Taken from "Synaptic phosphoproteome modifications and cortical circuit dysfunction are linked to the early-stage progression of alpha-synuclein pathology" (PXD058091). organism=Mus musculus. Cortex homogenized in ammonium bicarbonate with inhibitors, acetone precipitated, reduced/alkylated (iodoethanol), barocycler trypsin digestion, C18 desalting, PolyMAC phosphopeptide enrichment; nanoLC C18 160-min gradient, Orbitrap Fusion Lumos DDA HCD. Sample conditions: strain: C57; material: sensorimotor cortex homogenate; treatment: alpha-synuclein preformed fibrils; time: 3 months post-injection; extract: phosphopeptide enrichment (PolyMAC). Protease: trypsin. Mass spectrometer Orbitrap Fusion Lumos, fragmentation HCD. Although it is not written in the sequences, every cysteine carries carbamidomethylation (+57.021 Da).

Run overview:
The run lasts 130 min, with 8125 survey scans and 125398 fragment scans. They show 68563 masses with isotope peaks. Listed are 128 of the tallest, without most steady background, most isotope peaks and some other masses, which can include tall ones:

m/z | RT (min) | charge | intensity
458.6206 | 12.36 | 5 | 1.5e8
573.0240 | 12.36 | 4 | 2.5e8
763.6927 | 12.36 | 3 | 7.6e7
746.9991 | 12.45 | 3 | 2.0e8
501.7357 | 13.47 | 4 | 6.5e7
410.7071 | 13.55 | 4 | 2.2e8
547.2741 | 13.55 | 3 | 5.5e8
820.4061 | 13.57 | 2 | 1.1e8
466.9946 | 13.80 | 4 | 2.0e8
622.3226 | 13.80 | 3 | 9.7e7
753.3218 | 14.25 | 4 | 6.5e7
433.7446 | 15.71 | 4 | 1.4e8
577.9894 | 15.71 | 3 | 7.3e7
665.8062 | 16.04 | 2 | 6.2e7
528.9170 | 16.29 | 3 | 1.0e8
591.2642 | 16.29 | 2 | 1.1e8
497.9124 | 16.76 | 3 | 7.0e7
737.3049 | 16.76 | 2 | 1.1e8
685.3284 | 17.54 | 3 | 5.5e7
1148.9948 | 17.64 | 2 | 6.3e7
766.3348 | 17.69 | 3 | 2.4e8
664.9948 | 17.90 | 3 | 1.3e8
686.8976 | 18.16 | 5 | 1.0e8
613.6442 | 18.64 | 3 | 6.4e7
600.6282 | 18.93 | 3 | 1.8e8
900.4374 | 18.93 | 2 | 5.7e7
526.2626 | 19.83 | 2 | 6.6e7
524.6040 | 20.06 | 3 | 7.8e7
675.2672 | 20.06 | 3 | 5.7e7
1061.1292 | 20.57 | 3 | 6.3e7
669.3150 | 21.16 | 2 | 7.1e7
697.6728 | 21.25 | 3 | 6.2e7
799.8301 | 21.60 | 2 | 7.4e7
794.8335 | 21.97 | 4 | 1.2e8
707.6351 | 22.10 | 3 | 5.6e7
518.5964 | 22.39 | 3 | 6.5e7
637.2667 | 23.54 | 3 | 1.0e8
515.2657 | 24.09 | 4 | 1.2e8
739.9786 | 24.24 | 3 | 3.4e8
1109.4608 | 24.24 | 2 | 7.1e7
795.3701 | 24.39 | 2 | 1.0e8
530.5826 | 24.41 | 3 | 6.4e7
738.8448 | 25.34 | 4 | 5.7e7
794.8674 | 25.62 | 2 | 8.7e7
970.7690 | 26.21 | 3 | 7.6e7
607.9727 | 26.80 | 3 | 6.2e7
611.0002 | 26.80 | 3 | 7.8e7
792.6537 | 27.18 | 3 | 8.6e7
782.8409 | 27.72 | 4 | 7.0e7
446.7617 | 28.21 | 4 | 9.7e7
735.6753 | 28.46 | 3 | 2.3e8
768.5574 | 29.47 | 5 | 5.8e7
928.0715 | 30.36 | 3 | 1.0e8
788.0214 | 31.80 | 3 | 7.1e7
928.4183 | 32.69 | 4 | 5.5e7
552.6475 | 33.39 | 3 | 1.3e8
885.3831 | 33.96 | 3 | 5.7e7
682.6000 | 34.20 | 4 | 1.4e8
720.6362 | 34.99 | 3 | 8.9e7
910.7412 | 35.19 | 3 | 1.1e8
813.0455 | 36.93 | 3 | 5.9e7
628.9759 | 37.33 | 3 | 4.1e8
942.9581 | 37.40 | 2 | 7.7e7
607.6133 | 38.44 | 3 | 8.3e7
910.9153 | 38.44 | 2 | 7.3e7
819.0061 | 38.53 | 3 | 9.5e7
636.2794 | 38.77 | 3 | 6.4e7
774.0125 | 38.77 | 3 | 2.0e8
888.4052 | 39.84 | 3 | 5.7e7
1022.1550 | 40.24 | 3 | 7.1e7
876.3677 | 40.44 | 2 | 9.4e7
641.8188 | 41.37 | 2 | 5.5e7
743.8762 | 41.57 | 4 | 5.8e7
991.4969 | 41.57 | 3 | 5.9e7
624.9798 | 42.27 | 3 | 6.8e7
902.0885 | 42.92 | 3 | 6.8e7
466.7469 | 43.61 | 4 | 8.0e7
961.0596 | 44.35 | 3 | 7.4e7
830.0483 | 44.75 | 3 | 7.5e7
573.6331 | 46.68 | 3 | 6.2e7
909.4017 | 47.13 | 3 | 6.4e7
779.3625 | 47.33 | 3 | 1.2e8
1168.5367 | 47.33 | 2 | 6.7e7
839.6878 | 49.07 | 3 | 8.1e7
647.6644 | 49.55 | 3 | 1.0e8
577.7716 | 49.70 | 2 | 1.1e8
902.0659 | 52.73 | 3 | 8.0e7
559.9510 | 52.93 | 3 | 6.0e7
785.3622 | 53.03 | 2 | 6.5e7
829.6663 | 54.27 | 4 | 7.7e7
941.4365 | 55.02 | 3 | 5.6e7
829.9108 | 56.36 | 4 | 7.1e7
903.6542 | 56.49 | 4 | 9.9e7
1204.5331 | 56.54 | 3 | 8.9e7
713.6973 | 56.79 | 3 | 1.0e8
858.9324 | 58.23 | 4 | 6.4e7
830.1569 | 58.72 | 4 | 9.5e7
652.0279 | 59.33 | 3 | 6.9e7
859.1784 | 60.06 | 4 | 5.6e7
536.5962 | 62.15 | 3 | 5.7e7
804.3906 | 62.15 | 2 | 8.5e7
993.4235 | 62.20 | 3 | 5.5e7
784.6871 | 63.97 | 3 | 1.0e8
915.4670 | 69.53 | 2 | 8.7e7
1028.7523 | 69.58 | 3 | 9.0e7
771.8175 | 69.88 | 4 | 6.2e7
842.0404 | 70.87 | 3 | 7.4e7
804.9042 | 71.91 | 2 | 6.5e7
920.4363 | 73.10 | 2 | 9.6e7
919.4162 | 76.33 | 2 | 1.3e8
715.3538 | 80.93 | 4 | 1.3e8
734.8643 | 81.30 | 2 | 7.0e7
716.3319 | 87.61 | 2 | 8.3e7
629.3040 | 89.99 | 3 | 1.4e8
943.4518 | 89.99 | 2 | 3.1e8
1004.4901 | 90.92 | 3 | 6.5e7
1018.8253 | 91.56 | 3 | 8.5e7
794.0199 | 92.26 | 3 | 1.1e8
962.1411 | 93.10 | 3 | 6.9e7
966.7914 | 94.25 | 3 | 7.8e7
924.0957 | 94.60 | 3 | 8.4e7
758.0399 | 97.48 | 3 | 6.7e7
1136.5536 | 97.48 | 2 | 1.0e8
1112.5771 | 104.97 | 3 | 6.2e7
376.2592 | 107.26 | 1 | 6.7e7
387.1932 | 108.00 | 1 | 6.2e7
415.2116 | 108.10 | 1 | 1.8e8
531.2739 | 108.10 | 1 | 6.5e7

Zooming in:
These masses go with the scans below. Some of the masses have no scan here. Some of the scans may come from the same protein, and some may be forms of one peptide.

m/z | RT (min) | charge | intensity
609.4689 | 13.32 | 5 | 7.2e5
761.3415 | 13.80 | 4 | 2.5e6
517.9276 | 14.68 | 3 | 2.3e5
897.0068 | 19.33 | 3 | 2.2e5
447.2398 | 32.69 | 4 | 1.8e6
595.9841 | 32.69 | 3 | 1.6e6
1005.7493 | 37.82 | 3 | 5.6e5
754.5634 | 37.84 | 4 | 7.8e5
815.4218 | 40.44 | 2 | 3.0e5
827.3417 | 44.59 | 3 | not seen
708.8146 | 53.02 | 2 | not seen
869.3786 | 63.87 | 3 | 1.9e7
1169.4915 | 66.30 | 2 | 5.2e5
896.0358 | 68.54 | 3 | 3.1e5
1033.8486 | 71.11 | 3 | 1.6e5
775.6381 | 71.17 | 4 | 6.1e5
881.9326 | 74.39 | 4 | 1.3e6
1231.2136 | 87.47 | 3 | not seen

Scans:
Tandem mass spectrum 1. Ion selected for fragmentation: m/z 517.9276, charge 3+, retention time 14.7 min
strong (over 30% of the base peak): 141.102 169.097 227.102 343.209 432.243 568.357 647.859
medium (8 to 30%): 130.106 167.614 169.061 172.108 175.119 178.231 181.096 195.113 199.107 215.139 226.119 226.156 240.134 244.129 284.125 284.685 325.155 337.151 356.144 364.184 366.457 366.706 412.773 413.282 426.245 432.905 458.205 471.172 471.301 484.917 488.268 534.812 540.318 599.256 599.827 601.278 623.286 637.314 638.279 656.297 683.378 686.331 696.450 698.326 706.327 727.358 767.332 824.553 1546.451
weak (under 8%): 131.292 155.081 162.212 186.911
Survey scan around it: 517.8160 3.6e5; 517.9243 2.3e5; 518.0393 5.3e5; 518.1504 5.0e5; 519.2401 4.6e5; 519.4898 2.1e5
Labelled peaks:
y1 +R	175.119
y3 +AP	343.209
y3²⁺	172.108
y6 +MPD	686.331
b2 +EP	227.102
b6	656.297
a2	199.107
Matches: {"EPVAQMPLMPDAPR": "90%"}
From: Microtubule-associated serine/threonine-protein kinase 1 (Mast1, Q9R1L5)

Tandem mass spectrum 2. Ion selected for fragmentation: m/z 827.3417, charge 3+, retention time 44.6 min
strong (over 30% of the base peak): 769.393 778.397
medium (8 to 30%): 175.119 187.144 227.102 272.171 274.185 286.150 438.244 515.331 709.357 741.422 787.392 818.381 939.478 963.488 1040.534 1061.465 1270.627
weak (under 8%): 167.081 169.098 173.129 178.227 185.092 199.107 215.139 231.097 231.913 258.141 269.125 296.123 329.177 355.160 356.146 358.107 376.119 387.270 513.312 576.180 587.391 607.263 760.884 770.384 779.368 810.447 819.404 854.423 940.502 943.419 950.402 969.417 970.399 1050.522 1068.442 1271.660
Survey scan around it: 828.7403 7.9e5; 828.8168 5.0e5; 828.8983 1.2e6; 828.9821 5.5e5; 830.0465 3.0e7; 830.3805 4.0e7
Labelled peaks:
y1 +R	175.119
y2 +V	274.185
y3 +L	387.270
y4 +Q	515.331
y6 +PE	741.422
b2 +TL	215.139
y7-H3PO4	810.447
y8-H3PO4	939.478
y9-H3PO4	1040.534
a2	187.144
Matches: {"TLKES(+79.97)DSAEGDETES(+79.97)PEQLVR": "55%", "TLKESDS(+79.97)AEGDETES(+79.97)PEQLVR": "40%"}
From: DENN domain containing 1A (Dennd1a, A2ALU3)

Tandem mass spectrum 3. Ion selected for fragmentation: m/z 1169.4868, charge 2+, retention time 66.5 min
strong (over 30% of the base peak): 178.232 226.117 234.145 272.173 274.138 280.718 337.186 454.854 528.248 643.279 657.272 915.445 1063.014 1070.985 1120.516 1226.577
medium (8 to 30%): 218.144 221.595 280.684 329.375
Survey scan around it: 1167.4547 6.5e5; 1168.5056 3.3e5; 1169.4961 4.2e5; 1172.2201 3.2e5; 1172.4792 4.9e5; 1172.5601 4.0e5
Labelled peaks: none made
Matches: no peptide assigned

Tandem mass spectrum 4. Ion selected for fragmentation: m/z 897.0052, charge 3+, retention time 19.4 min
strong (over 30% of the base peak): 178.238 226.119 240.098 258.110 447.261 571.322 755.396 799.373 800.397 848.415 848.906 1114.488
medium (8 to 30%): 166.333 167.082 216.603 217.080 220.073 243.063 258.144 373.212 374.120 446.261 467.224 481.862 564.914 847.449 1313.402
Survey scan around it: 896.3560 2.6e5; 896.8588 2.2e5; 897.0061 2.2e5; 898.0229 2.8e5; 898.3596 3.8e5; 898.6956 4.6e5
Labelled peaks:
y3 +PEK	373.212
b7	755.396
b10 +EDD	1114.488
y2-H2O	258.144
y10-H2O	1313.402
Matches: {"RPSTAIEEDDEDS(+79.97)PSECHT(+79.97)PEK": "35%", "RPSTAIEEDDEDSPS(+79.97)ECHT(+79.97)PEK": "10%", "RPSTAIEEDDEDS(+79.97)PS(+79.97)ECHTPEK": "10%"}
From: Apoptosis-resistant E3 ubiquitin protein ligase 1 (Arel1, Q8CHG5), if the peptide is right

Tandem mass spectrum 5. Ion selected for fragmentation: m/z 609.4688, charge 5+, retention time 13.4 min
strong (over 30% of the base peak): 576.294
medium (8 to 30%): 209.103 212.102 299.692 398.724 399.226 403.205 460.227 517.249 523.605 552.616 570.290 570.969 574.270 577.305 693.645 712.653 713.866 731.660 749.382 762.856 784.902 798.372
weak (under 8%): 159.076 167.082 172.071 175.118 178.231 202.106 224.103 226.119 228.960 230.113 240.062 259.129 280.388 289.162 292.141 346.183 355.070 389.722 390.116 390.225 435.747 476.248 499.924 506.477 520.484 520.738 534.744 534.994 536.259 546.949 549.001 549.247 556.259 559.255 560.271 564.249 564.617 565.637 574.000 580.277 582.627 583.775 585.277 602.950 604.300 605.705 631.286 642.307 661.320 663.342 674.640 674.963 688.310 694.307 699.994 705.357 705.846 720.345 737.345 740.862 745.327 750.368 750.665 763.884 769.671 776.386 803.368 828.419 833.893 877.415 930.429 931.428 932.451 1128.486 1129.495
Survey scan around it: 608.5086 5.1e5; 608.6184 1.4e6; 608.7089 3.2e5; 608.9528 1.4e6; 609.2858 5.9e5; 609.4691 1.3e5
Labelled peaks:
y1 +R	175.118
y3 +GG	289.162
y4 +G	346.183
y5 +G	403.205
y5²⁺	202.106
y6 +G	460.227
y7 +G	517.249
y7²⁺	259.129
y8 +G	574.270
y9 +G	631.286
y10 +G	688.310
y11 +G	745.327
b2 +AH	209.103
b3 +T(+79.97)	390.116
b3-H3PO4	292.141
Matches: {"AHT(+79.97)PTPGIYMGRPTHSGGGGGGGGGGGGGGGGGGGR isolated at M+1": "75%", "AHTPTPGIYMGRPTHS(+79.97)GGGGGGGGGGGGGGGGGGGR isolated at M+1": "5%"}
From: Transformer-2 protein homolog alpha (Tra2a, Q6PFR5), if the peptide is right

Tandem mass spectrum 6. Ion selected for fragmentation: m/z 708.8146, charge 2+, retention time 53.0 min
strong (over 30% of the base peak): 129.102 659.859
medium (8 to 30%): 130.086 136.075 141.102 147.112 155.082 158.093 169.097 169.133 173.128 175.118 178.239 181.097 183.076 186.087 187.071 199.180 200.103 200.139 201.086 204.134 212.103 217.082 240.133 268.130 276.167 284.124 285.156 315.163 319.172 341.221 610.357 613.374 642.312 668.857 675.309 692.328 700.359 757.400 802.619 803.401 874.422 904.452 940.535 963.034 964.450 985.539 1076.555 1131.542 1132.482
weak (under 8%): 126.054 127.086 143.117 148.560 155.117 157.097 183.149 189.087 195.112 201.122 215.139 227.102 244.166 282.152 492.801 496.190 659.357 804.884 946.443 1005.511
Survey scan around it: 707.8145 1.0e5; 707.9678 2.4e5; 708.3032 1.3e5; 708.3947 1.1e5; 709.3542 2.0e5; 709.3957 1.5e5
Labelled peaks: none made
Matches: unknown

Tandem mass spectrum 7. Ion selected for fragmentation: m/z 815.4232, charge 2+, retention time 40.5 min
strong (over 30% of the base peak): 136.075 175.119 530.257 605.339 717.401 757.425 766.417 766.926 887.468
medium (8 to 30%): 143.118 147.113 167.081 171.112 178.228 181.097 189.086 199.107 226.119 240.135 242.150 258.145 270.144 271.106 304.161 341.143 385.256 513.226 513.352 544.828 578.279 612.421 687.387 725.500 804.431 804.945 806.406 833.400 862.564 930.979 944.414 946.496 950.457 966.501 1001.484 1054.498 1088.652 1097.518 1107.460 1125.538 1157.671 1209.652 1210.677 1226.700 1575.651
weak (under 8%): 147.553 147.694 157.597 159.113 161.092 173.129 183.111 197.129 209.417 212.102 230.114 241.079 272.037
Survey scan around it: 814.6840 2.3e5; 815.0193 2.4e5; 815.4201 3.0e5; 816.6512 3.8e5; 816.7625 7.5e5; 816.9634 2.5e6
Labelled peaks:
y1 +R	175.119
y3 +PL	385.256
y4 +K	513.352
y5 +V	612.421
y6 +L	725.500
y7 +H	862.564
y9 +PE	1088.652
y9²⁺	544.828
b2 +TS	189.086
y10-H3PO4	1157.671
b3-H2O	270.144
a2	161.092
precursor-H2O²⁺	806.406
Matches: {"TSVSS(+79.97)PEHLVKPLR": "60%", "TSVS(+79.97)SPEHLVKPLR": "35%"}
From: DENN domain containing 1A (Dennd1a, A2ALU3)

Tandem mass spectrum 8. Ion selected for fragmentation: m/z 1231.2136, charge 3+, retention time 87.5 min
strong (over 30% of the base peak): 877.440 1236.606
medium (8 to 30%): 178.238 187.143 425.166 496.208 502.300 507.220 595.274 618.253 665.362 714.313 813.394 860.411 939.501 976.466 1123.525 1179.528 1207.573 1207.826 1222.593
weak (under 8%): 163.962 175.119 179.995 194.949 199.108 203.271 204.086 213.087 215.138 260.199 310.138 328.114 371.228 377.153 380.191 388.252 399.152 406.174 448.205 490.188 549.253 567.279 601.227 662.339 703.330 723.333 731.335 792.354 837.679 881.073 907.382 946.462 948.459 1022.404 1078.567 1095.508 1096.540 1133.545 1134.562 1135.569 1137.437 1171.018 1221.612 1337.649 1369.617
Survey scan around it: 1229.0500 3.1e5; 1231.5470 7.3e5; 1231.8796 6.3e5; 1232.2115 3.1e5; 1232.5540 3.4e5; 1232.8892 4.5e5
Labelled peaks:
y2 +LK	260.199
y3 +Q	388.252
y4 +N	502.300
y5 +Y	665.362
y7 +PD	877.440
y11	1221.612
b8	813.394
b9 +Y	976.466
b10 +F	1123.525
b11 +L	1236.606
y3-NH3	371.228
y7-NH3	860.411
y22-H3PO4²⁺	1179.528
a9	948.459
int PD	213.087
int PPD	310.138
int PDD	328.114
int PDDA	399.152
int YNQ	406.174
int PPDD	425.166
int PPDDAV	595.274
int PDYNQ	618.253
int PDYNQL	731.335
Matches: {"GTSVMVTHYFLPPDDAVQS(+79.97)DDDSGTVPDYNQLK": "85%", "GTSVMVTHYFLPPDDAVQSDDDS(+79.97)GTVPDYNQLK": "5%"}
From: Host cell factor 1 (Hcfc1, Q61191)

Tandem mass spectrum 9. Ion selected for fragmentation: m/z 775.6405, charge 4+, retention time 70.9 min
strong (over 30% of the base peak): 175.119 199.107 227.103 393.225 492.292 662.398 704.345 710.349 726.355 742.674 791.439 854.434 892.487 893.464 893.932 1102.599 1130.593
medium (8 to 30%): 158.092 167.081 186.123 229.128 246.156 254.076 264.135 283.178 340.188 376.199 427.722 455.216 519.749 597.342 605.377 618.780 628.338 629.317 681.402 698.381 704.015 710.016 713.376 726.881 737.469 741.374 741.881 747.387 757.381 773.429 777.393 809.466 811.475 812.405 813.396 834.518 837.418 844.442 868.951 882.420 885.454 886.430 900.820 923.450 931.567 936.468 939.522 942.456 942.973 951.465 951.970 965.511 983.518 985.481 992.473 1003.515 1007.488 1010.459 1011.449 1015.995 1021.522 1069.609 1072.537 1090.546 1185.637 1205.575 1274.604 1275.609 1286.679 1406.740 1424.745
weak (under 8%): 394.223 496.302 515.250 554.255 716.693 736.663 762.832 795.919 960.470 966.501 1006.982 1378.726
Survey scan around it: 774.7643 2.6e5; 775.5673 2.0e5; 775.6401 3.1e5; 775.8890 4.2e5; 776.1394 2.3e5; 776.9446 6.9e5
Labelled peaks:
y1 +R	175.119
y4 +LAH	496.302
y5 +T	597.342
y6 +T	698.381
y7 +L	811.475
y8 +Q	939.522
y13	1424.745
y18²⁺	985.481
b6	681.402
b7 +Q	809.466
b9 +SS	983.518
b10 +F	1130.593
y1-NH3	158.092
y13-H2O	1406.740
y14-H3PO4²⁺	747.387
y15-H3PO4²⁺	795.919
y16-H3PO4²⁺	844.442
y18-H3PO4²⁺	936.468
b7-H2O	791.439
b9-H2O	965.511
b9-NH3	966.501
a10	1102.599
Matches: {"LRPQSVQSSFPSPPS(+79.97)PSSDVQLTTLAHR": "85%", "LRPQSVQSSFPSPPSPSS(+79.97)DVQLTTLAHR": "5%", "LRPQSVQSSFPSPPSPS(+79.97)SDVQLTTLAHR": "5%"}
From: Lipid droplet-regulating VLDL assembly factor AUP1 (Aup1, P70295)

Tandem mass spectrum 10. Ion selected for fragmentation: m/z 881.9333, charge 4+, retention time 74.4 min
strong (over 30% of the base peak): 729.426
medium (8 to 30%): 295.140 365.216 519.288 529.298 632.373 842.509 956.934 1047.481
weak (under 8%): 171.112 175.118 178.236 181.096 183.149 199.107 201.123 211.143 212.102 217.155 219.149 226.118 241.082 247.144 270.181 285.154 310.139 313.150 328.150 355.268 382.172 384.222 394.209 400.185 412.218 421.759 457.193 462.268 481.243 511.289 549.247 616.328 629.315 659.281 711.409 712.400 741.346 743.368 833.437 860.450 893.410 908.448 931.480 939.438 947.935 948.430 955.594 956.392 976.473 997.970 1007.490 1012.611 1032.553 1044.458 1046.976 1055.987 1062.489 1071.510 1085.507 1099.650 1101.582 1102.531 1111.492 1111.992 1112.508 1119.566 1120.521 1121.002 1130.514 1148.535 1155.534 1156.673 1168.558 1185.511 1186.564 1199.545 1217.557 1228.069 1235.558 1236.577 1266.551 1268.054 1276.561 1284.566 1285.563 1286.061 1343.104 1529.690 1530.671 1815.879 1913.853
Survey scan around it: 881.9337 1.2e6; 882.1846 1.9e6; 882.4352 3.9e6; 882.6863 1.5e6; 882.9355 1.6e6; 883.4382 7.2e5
Labelled peaks:
y1 +R	175.118
y4 +SVT	462.268
y5 +G	519.288
y6 +L	632.373
y7 +P	729.426
y7²⁺	365.216
y8 +L	842.509
y8²⁺	421.759
y9 +I	955.594
y10 +G	1012.611
y11 +S	1099.650
y12 +G	1156.673
y24³⁺	833.437
b2 +FV	247.144
b17²⁺	956.934
b19²⁺ +PT	1055.987
b24²⁺	1285.563
y7-H2O	711.409
y7-NH3	712.400
b7-H3PO4	743.368
b11-H3PO4	1186.564
b11-H2O	1266.551
b17-H2O²⁺	947.935
b19-H2O²⁺	1046.976
b19-NH3²⁺	1047.481
b20-H3PO4²⁺	1071.510
b20-H2O²⁺	1111.492
b20-NH3²⁺	1111.992
b24-H3PO4²⁺	1236.577
b24-H2O²⁺	1276.561
a2	219.149
int GI	171.112
int PT-H2O	181.096
int PL-CO	183.149
int PT	199.107
int LS	201.123
int PL	211.143
int TEP-H2O	310.139
int TEP	328.150
int PKDA	412.218
int EPTE	457.193
int PLSTTE	629.315
b17-H2O²⁺ isotope	948.430
b24²⁺ isotope	1286.061
Matches: {"FVSDS(+79.97)PKDAKEPLSTTEPTEEGSGILPLGSVTR": "75%", "FVS(+79.97)DSPKDAKEPLSTTEPTEEGSGILPLGSVTR": "20%"}
From: Myosin phosphatase Rho-interacting protein (Mprip, Q5SWZ5)

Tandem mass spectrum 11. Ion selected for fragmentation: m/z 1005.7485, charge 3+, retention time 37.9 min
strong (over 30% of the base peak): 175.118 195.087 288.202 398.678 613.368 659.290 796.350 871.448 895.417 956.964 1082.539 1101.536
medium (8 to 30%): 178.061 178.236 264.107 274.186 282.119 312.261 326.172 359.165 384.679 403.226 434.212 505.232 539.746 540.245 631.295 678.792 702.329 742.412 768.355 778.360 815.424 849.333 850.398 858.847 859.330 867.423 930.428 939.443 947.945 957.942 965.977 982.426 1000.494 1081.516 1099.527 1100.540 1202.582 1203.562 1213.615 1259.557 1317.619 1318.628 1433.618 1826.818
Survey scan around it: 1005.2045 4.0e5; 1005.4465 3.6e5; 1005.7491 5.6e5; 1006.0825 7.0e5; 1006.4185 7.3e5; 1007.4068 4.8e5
Labelled peaks:
y1 +R	175.118
y2 +I	288.202
y5 +PVE	613.368
y6 +E	742.412
y7 +E	871.448
y8 +E	1000.494
y9 +T	1101.536
y10 +T	1202.582
y11 +D	1317.619
b3 +SDR	359.165
b5 +YH	659.290
b6 +H	796.350
b6²⁺	398.678
b7 +V	895.417
b8²⁺ +N	505.232
b9-H3PO4²⁺	539.746
b11-H3PO4²⁺	678.792
a5	631.295
a6	768.355
a7	867.423
int EPV	326.172
b9-H3PO4²⁺ isotope	540.245
y11 isotope	1318.628
Matches: {"SDRYHHVNS(+79.97)YDEDDTTEEEPVEIR": "99%"}
From: Microtubule-associated serine/threonine-protein kinase 1 (Mast1, Q9R1L5)

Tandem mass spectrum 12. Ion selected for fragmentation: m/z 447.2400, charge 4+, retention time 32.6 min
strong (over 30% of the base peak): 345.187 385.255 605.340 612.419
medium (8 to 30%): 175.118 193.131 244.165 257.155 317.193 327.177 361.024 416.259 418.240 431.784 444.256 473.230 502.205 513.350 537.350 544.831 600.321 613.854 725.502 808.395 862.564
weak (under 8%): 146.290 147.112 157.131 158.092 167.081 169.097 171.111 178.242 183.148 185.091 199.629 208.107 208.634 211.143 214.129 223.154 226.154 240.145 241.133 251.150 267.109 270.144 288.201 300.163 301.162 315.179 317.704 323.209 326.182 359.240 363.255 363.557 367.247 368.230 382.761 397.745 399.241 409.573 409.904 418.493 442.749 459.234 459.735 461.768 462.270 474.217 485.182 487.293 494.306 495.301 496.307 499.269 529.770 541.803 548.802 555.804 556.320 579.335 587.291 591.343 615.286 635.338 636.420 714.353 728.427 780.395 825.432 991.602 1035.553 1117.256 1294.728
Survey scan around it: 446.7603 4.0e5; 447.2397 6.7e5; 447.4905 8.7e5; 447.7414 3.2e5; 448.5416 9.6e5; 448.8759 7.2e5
Labelled peaks:
y1 +R	175.118
y2 +L	288.201
y3 +P	385.255
y3²⁺	193.131
y4 +K	513.350
y5 +V	612.419
y6 +L	725.502
y6²⁺	363.255
y7 +H	862.564
y7²⁺	431.784
y8 +E	991.602
y8²⁺	496.307
y9²⁺ +P	544.831
y9³⁺	363.557
b3 +RTS	345.187
b4 +V	444.256
y1-NH3	158.092
y3-H2O	367.247
y3-NH3	368.230
b2-H2O	240.145
b2-NH3	241.133
b3-H2O	327.177
a3	317.193
a4	416.259
int PL-CO	183.148
int PL	211.143
int HL-CO	223.154
int KP	226.154
int HL	251.150
int EH	267.109
Matches: {"RTSVSS(+79.97)PEHLVKPLR": "90%", "RTSVS(+79.97)SPEHLVKPLR": "10%"}
From: DENN domain containing 1A (Dennd1a, A2ALU3)

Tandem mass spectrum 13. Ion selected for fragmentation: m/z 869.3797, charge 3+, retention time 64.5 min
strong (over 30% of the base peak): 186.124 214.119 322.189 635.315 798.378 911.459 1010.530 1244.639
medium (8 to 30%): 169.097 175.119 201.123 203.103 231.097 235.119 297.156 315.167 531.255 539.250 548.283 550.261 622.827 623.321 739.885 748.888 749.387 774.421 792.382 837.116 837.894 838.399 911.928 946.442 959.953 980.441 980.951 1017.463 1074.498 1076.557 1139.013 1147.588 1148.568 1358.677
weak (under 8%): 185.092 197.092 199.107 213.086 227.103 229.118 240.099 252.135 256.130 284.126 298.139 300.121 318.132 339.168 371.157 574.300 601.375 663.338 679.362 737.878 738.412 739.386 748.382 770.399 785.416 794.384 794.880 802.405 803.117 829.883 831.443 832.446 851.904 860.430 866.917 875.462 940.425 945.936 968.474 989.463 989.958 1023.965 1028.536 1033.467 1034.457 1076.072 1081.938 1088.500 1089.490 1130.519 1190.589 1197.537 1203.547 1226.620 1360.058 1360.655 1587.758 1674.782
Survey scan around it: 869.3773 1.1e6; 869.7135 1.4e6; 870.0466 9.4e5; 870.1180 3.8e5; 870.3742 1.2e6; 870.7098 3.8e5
Labelled peaks:
y1 +R	175.119
y2 +F	322.189
y4 +PE	548.283
y5 +S	635.315
y6 +Y	798.378
y7 +L	911.459
y8 +V	1010.530
y9 +H	1147.588
y9²⁺	574.300
y10 +P	1244.639
y10²⁺	622.827
y11 +N	1358.677
y14 +GGD	1587.758
y14²⁺	794.384
y15 +S	1674.782
y15²⁺	837.894
b2 +NV	214.119
b3 +T	315.167
y4-NH3	531.255
y10-H2O	1226.620
y17-H3PO4²⁺	945.936
y18-H3PO4²⁺	989.463
y22-H3PO4²⁺	1197.537
b2-NH3	197.092
b3-H2O	297.156
b3-NH3	298.139
b19-H3PO4²⁺	980.951
a2	186.124
int SP	185.092
int PE-CO	199.107
int VT	201.123
int TE-CO	203.103
int TE-H2O	213.086
int PE	227.103
int TE	231.097
int PH	235.119
int TES-H2O	300.121
int TES	318.132
y14²⁺ isotope	794.880
y15²⁺ isotope	838.399
y17-H3PO4²⁺ isotope	946.442
y18-H3PO4²⁺ isotope	989.958
Matches: {"NVTESSS(+79.97)FSGGDNPHVLYSPEFR": "65%", "NVTESS(+79.97)SFSGGDNPHVLYSPEFR": "30%"}
From: Myelin-associated glycoprotein (Mag, P20917)

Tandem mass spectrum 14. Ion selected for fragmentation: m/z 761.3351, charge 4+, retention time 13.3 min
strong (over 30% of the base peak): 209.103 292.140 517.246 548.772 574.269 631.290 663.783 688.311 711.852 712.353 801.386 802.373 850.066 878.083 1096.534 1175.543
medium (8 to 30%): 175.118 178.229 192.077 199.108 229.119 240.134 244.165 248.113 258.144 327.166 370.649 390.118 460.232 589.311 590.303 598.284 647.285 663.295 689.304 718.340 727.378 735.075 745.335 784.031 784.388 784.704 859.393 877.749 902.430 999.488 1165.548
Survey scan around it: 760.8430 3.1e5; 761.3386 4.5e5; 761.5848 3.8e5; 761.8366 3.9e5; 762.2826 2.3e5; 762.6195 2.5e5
Labelled peaks:
y1 +R	175.118
y6	460.232
y7 +G	517.246
y8 +G	574.269
y9 +G	631.290
y10 +G	688.311
y11 +G	745.335
b2 +AH	209.103
b3 +T(+79.97)	390.118
b3-H3PO4	292.140
Matches: {"AHT(+79.97)PTPGIYMGRPTHSGGGGGGGGGGGGGGGGGGGR": "85%"}
From: Transformer-2 protein homolog alpha (Tra2a, Q6PFR5)

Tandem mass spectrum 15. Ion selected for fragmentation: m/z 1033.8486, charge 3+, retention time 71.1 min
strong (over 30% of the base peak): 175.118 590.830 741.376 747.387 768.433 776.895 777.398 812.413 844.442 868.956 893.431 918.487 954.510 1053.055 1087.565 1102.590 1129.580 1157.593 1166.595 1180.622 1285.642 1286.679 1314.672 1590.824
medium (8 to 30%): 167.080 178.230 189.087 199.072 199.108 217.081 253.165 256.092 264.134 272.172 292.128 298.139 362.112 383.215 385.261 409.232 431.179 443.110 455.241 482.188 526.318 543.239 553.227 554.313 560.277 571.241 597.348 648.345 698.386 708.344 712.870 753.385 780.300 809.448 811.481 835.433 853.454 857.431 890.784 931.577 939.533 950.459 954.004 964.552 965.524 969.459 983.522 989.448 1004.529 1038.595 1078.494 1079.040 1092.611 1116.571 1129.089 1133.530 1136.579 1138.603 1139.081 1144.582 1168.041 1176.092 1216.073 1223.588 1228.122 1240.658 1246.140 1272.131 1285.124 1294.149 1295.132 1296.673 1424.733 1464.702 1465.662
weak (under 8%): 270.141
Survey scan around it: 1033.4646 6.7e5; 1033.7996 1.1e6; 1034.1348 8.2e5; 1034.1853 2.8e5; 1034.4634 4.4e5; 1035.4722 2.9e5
The same neutral mass as scan 9, at another charge and at about the same time. Shared peaks include that scan's b7, b9, y1, y5, y6, y7, y8 and y13.
Labelled peaks:
y1 +R	175.118
y3 +AH	383.215
y5 +TL	597.348
y6 +T	698.386
y7 +L	811.481
y8 +Q	939.533
y9 +V	1038.595
y11 +SD	1240.658
y13 +PS	1424.733
y13²⁺	712.870
y16²⁺ +PPS(+79.97)	893.431
b7	809.448
b9 +SS	983.522
b12 +FPS	1314.672
y10-NH3	1136.579
y14-H3PO4²⁺	747.387
y15-H3PO4	1590.824
y16-H3PO4²⁺	844.442
b2-NH3	253.165
b9-H2O	965.524
b12-H2O	1296.673
a12	1286.679
int PPS(+79.97)	362.112
Matches: {"LRPQSVQSSFPSPPS(+79.97)PSSDVQLTTLAHR": "95%"}
From: Lipid droplet-regulating VLDL assembly factor AUP1 (Aup1, P70295)

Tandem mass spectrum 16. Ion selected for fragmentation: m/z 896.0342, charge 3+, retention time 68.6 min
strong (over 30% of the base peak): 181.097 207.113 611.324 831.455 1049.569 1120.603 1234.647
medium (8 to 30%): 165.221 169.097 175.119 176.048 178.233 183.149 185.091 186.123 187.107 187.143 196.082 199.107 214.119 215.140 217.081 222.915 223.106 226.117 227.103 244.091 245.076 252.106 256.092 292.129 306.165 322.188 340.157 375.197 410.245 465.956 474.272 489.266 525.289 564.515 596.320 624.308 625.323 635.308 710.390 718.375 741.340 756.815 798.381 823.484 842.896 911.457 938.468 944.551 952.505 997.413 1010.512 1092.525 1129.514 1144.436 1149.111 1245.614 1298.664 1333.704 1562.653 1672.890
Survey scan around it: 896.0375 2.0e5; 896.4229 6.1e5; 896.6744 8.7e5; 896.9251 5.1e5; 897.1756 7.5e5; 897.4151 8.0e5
Labelled peaks:
y1 +R	175.119
y2 +F	322.188
y3²⁺ +E	226.117
y5 +SP	635.308
y6 +Y	798.381
y7 +L	911.457
y8 +V	1010.512
b2 +NV	214.119
a2	186.123
Matches: {"NVTES(+79.97)S(+79.97)SFSGGDNPHVLYSPEFR": "15%", "NVTES(+79.97)SS(+79.97)FSGGDNPHVLYSPEFR": "15%", "NVTES(+79.97)SSFS(+79.97)GGDNPHVLYSPEFR": "10%", "NVTESS(+79.97)S(+79.97)FSGGDNPHVLYSPEFR": "10%"}
From: Myelin-associated glycoprotein (Mag, P20917), if the peptide is right

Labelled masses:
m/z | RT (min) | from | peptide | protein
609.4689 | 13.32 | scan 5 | AHT(+79.97)PTPGIYMGRPTHSGGGGGGGGGGGGGGGGGGGR isolated at M+1 (uncertain) | Tra2a, if the peptide is right
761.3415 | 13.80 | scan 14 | AHT(+79.97)PTPGIYMGRPTHSGGGGGGGGGGGGGGGGGGGR | Tra2a
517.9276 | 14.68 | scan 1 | EPVAQMPLMPDAPR | Mast1
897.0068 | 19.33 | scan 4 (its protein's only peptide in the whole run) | RPSTAIEEDDEDS(+79.97)PSECHT(+79.97)PEK (only a guess) | Arel1, if the peptide is right (rests on one peptide)
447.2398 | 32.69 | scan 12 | RTSVSS(+79.97)PEHLVKPLR (site uncertain) | Dennd1a
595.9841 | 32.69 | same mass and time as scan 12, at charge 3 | RTSVSS(+79.97)PEHLVKPLR (site uncertain) | Dennd1a
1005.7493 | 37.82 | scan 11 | SDRYHHVNS(+79.97)YDEDDTTEEEPVEIR | Mast1
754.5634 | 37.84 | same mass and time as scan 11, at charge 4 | SDRYHHVNS(+79.97)YDEDDTTEEEPVEIR | Mast1
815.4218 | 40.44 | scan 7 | TSVSS(+79.97)PEHLVKPLR (site uncertain) | Dennd1a
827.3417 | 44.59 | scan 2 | TLKES(+79.97)DSAEGDETES(+79.97)PEQLVR (site uncertain) | Dennd1a
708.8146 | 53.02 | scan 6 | no label | -
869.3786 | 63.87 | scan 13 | NVTESSS(+79.97)FSGGDNPHVLYSPEFR (site uncertain) | Mag
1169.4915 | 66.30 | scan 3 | no label | -
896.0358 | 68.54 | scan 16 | NVTES(+79.97)S(+79.97)SFSGGDNPHVLYSPEFR (only a guess) | Mag, if the peptide is right
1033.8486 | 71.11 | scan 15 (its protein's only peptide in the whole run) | LRPQSVQSSFPSPPS(+79.97)PSSDVQLTTLAHR | Aup1 (rests on one peptide)
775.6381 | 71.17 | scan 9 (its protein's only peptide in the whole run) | LRPQSVQSSFPSPPS(+79.97)PSSDVQLTTLAHR (site uncertain) | Aup1 (rests on one peptide)
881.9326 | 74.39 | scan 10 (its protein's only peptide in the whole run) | FVSDS(+79.97)PKDAKEPLSTTEPTEEGSGILPLGSVTR (site uncertain) | Mprip (rests on one peptide)
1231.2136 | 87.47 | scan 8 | GTSVMVTHYFLPPDDAVQS(+79.97)DDDSGTVPDYNQLK (site uncertain) | Hcfc1

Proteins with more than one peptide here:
- Scans 1 and 11: 2 peptides of Microtubule-associated serine/threonine-protein kinase 1 (Mast1, Q9R1L5). These scans cover residues 681-704 and 1463-1476 of its 1570 residues.
- Scans 2, 7 and 12: 3 peptides of DENN domain containing 1A (Dennd1a, A2ALU3). These scans cover residues 81-95 and 138-158 of its 277 residues.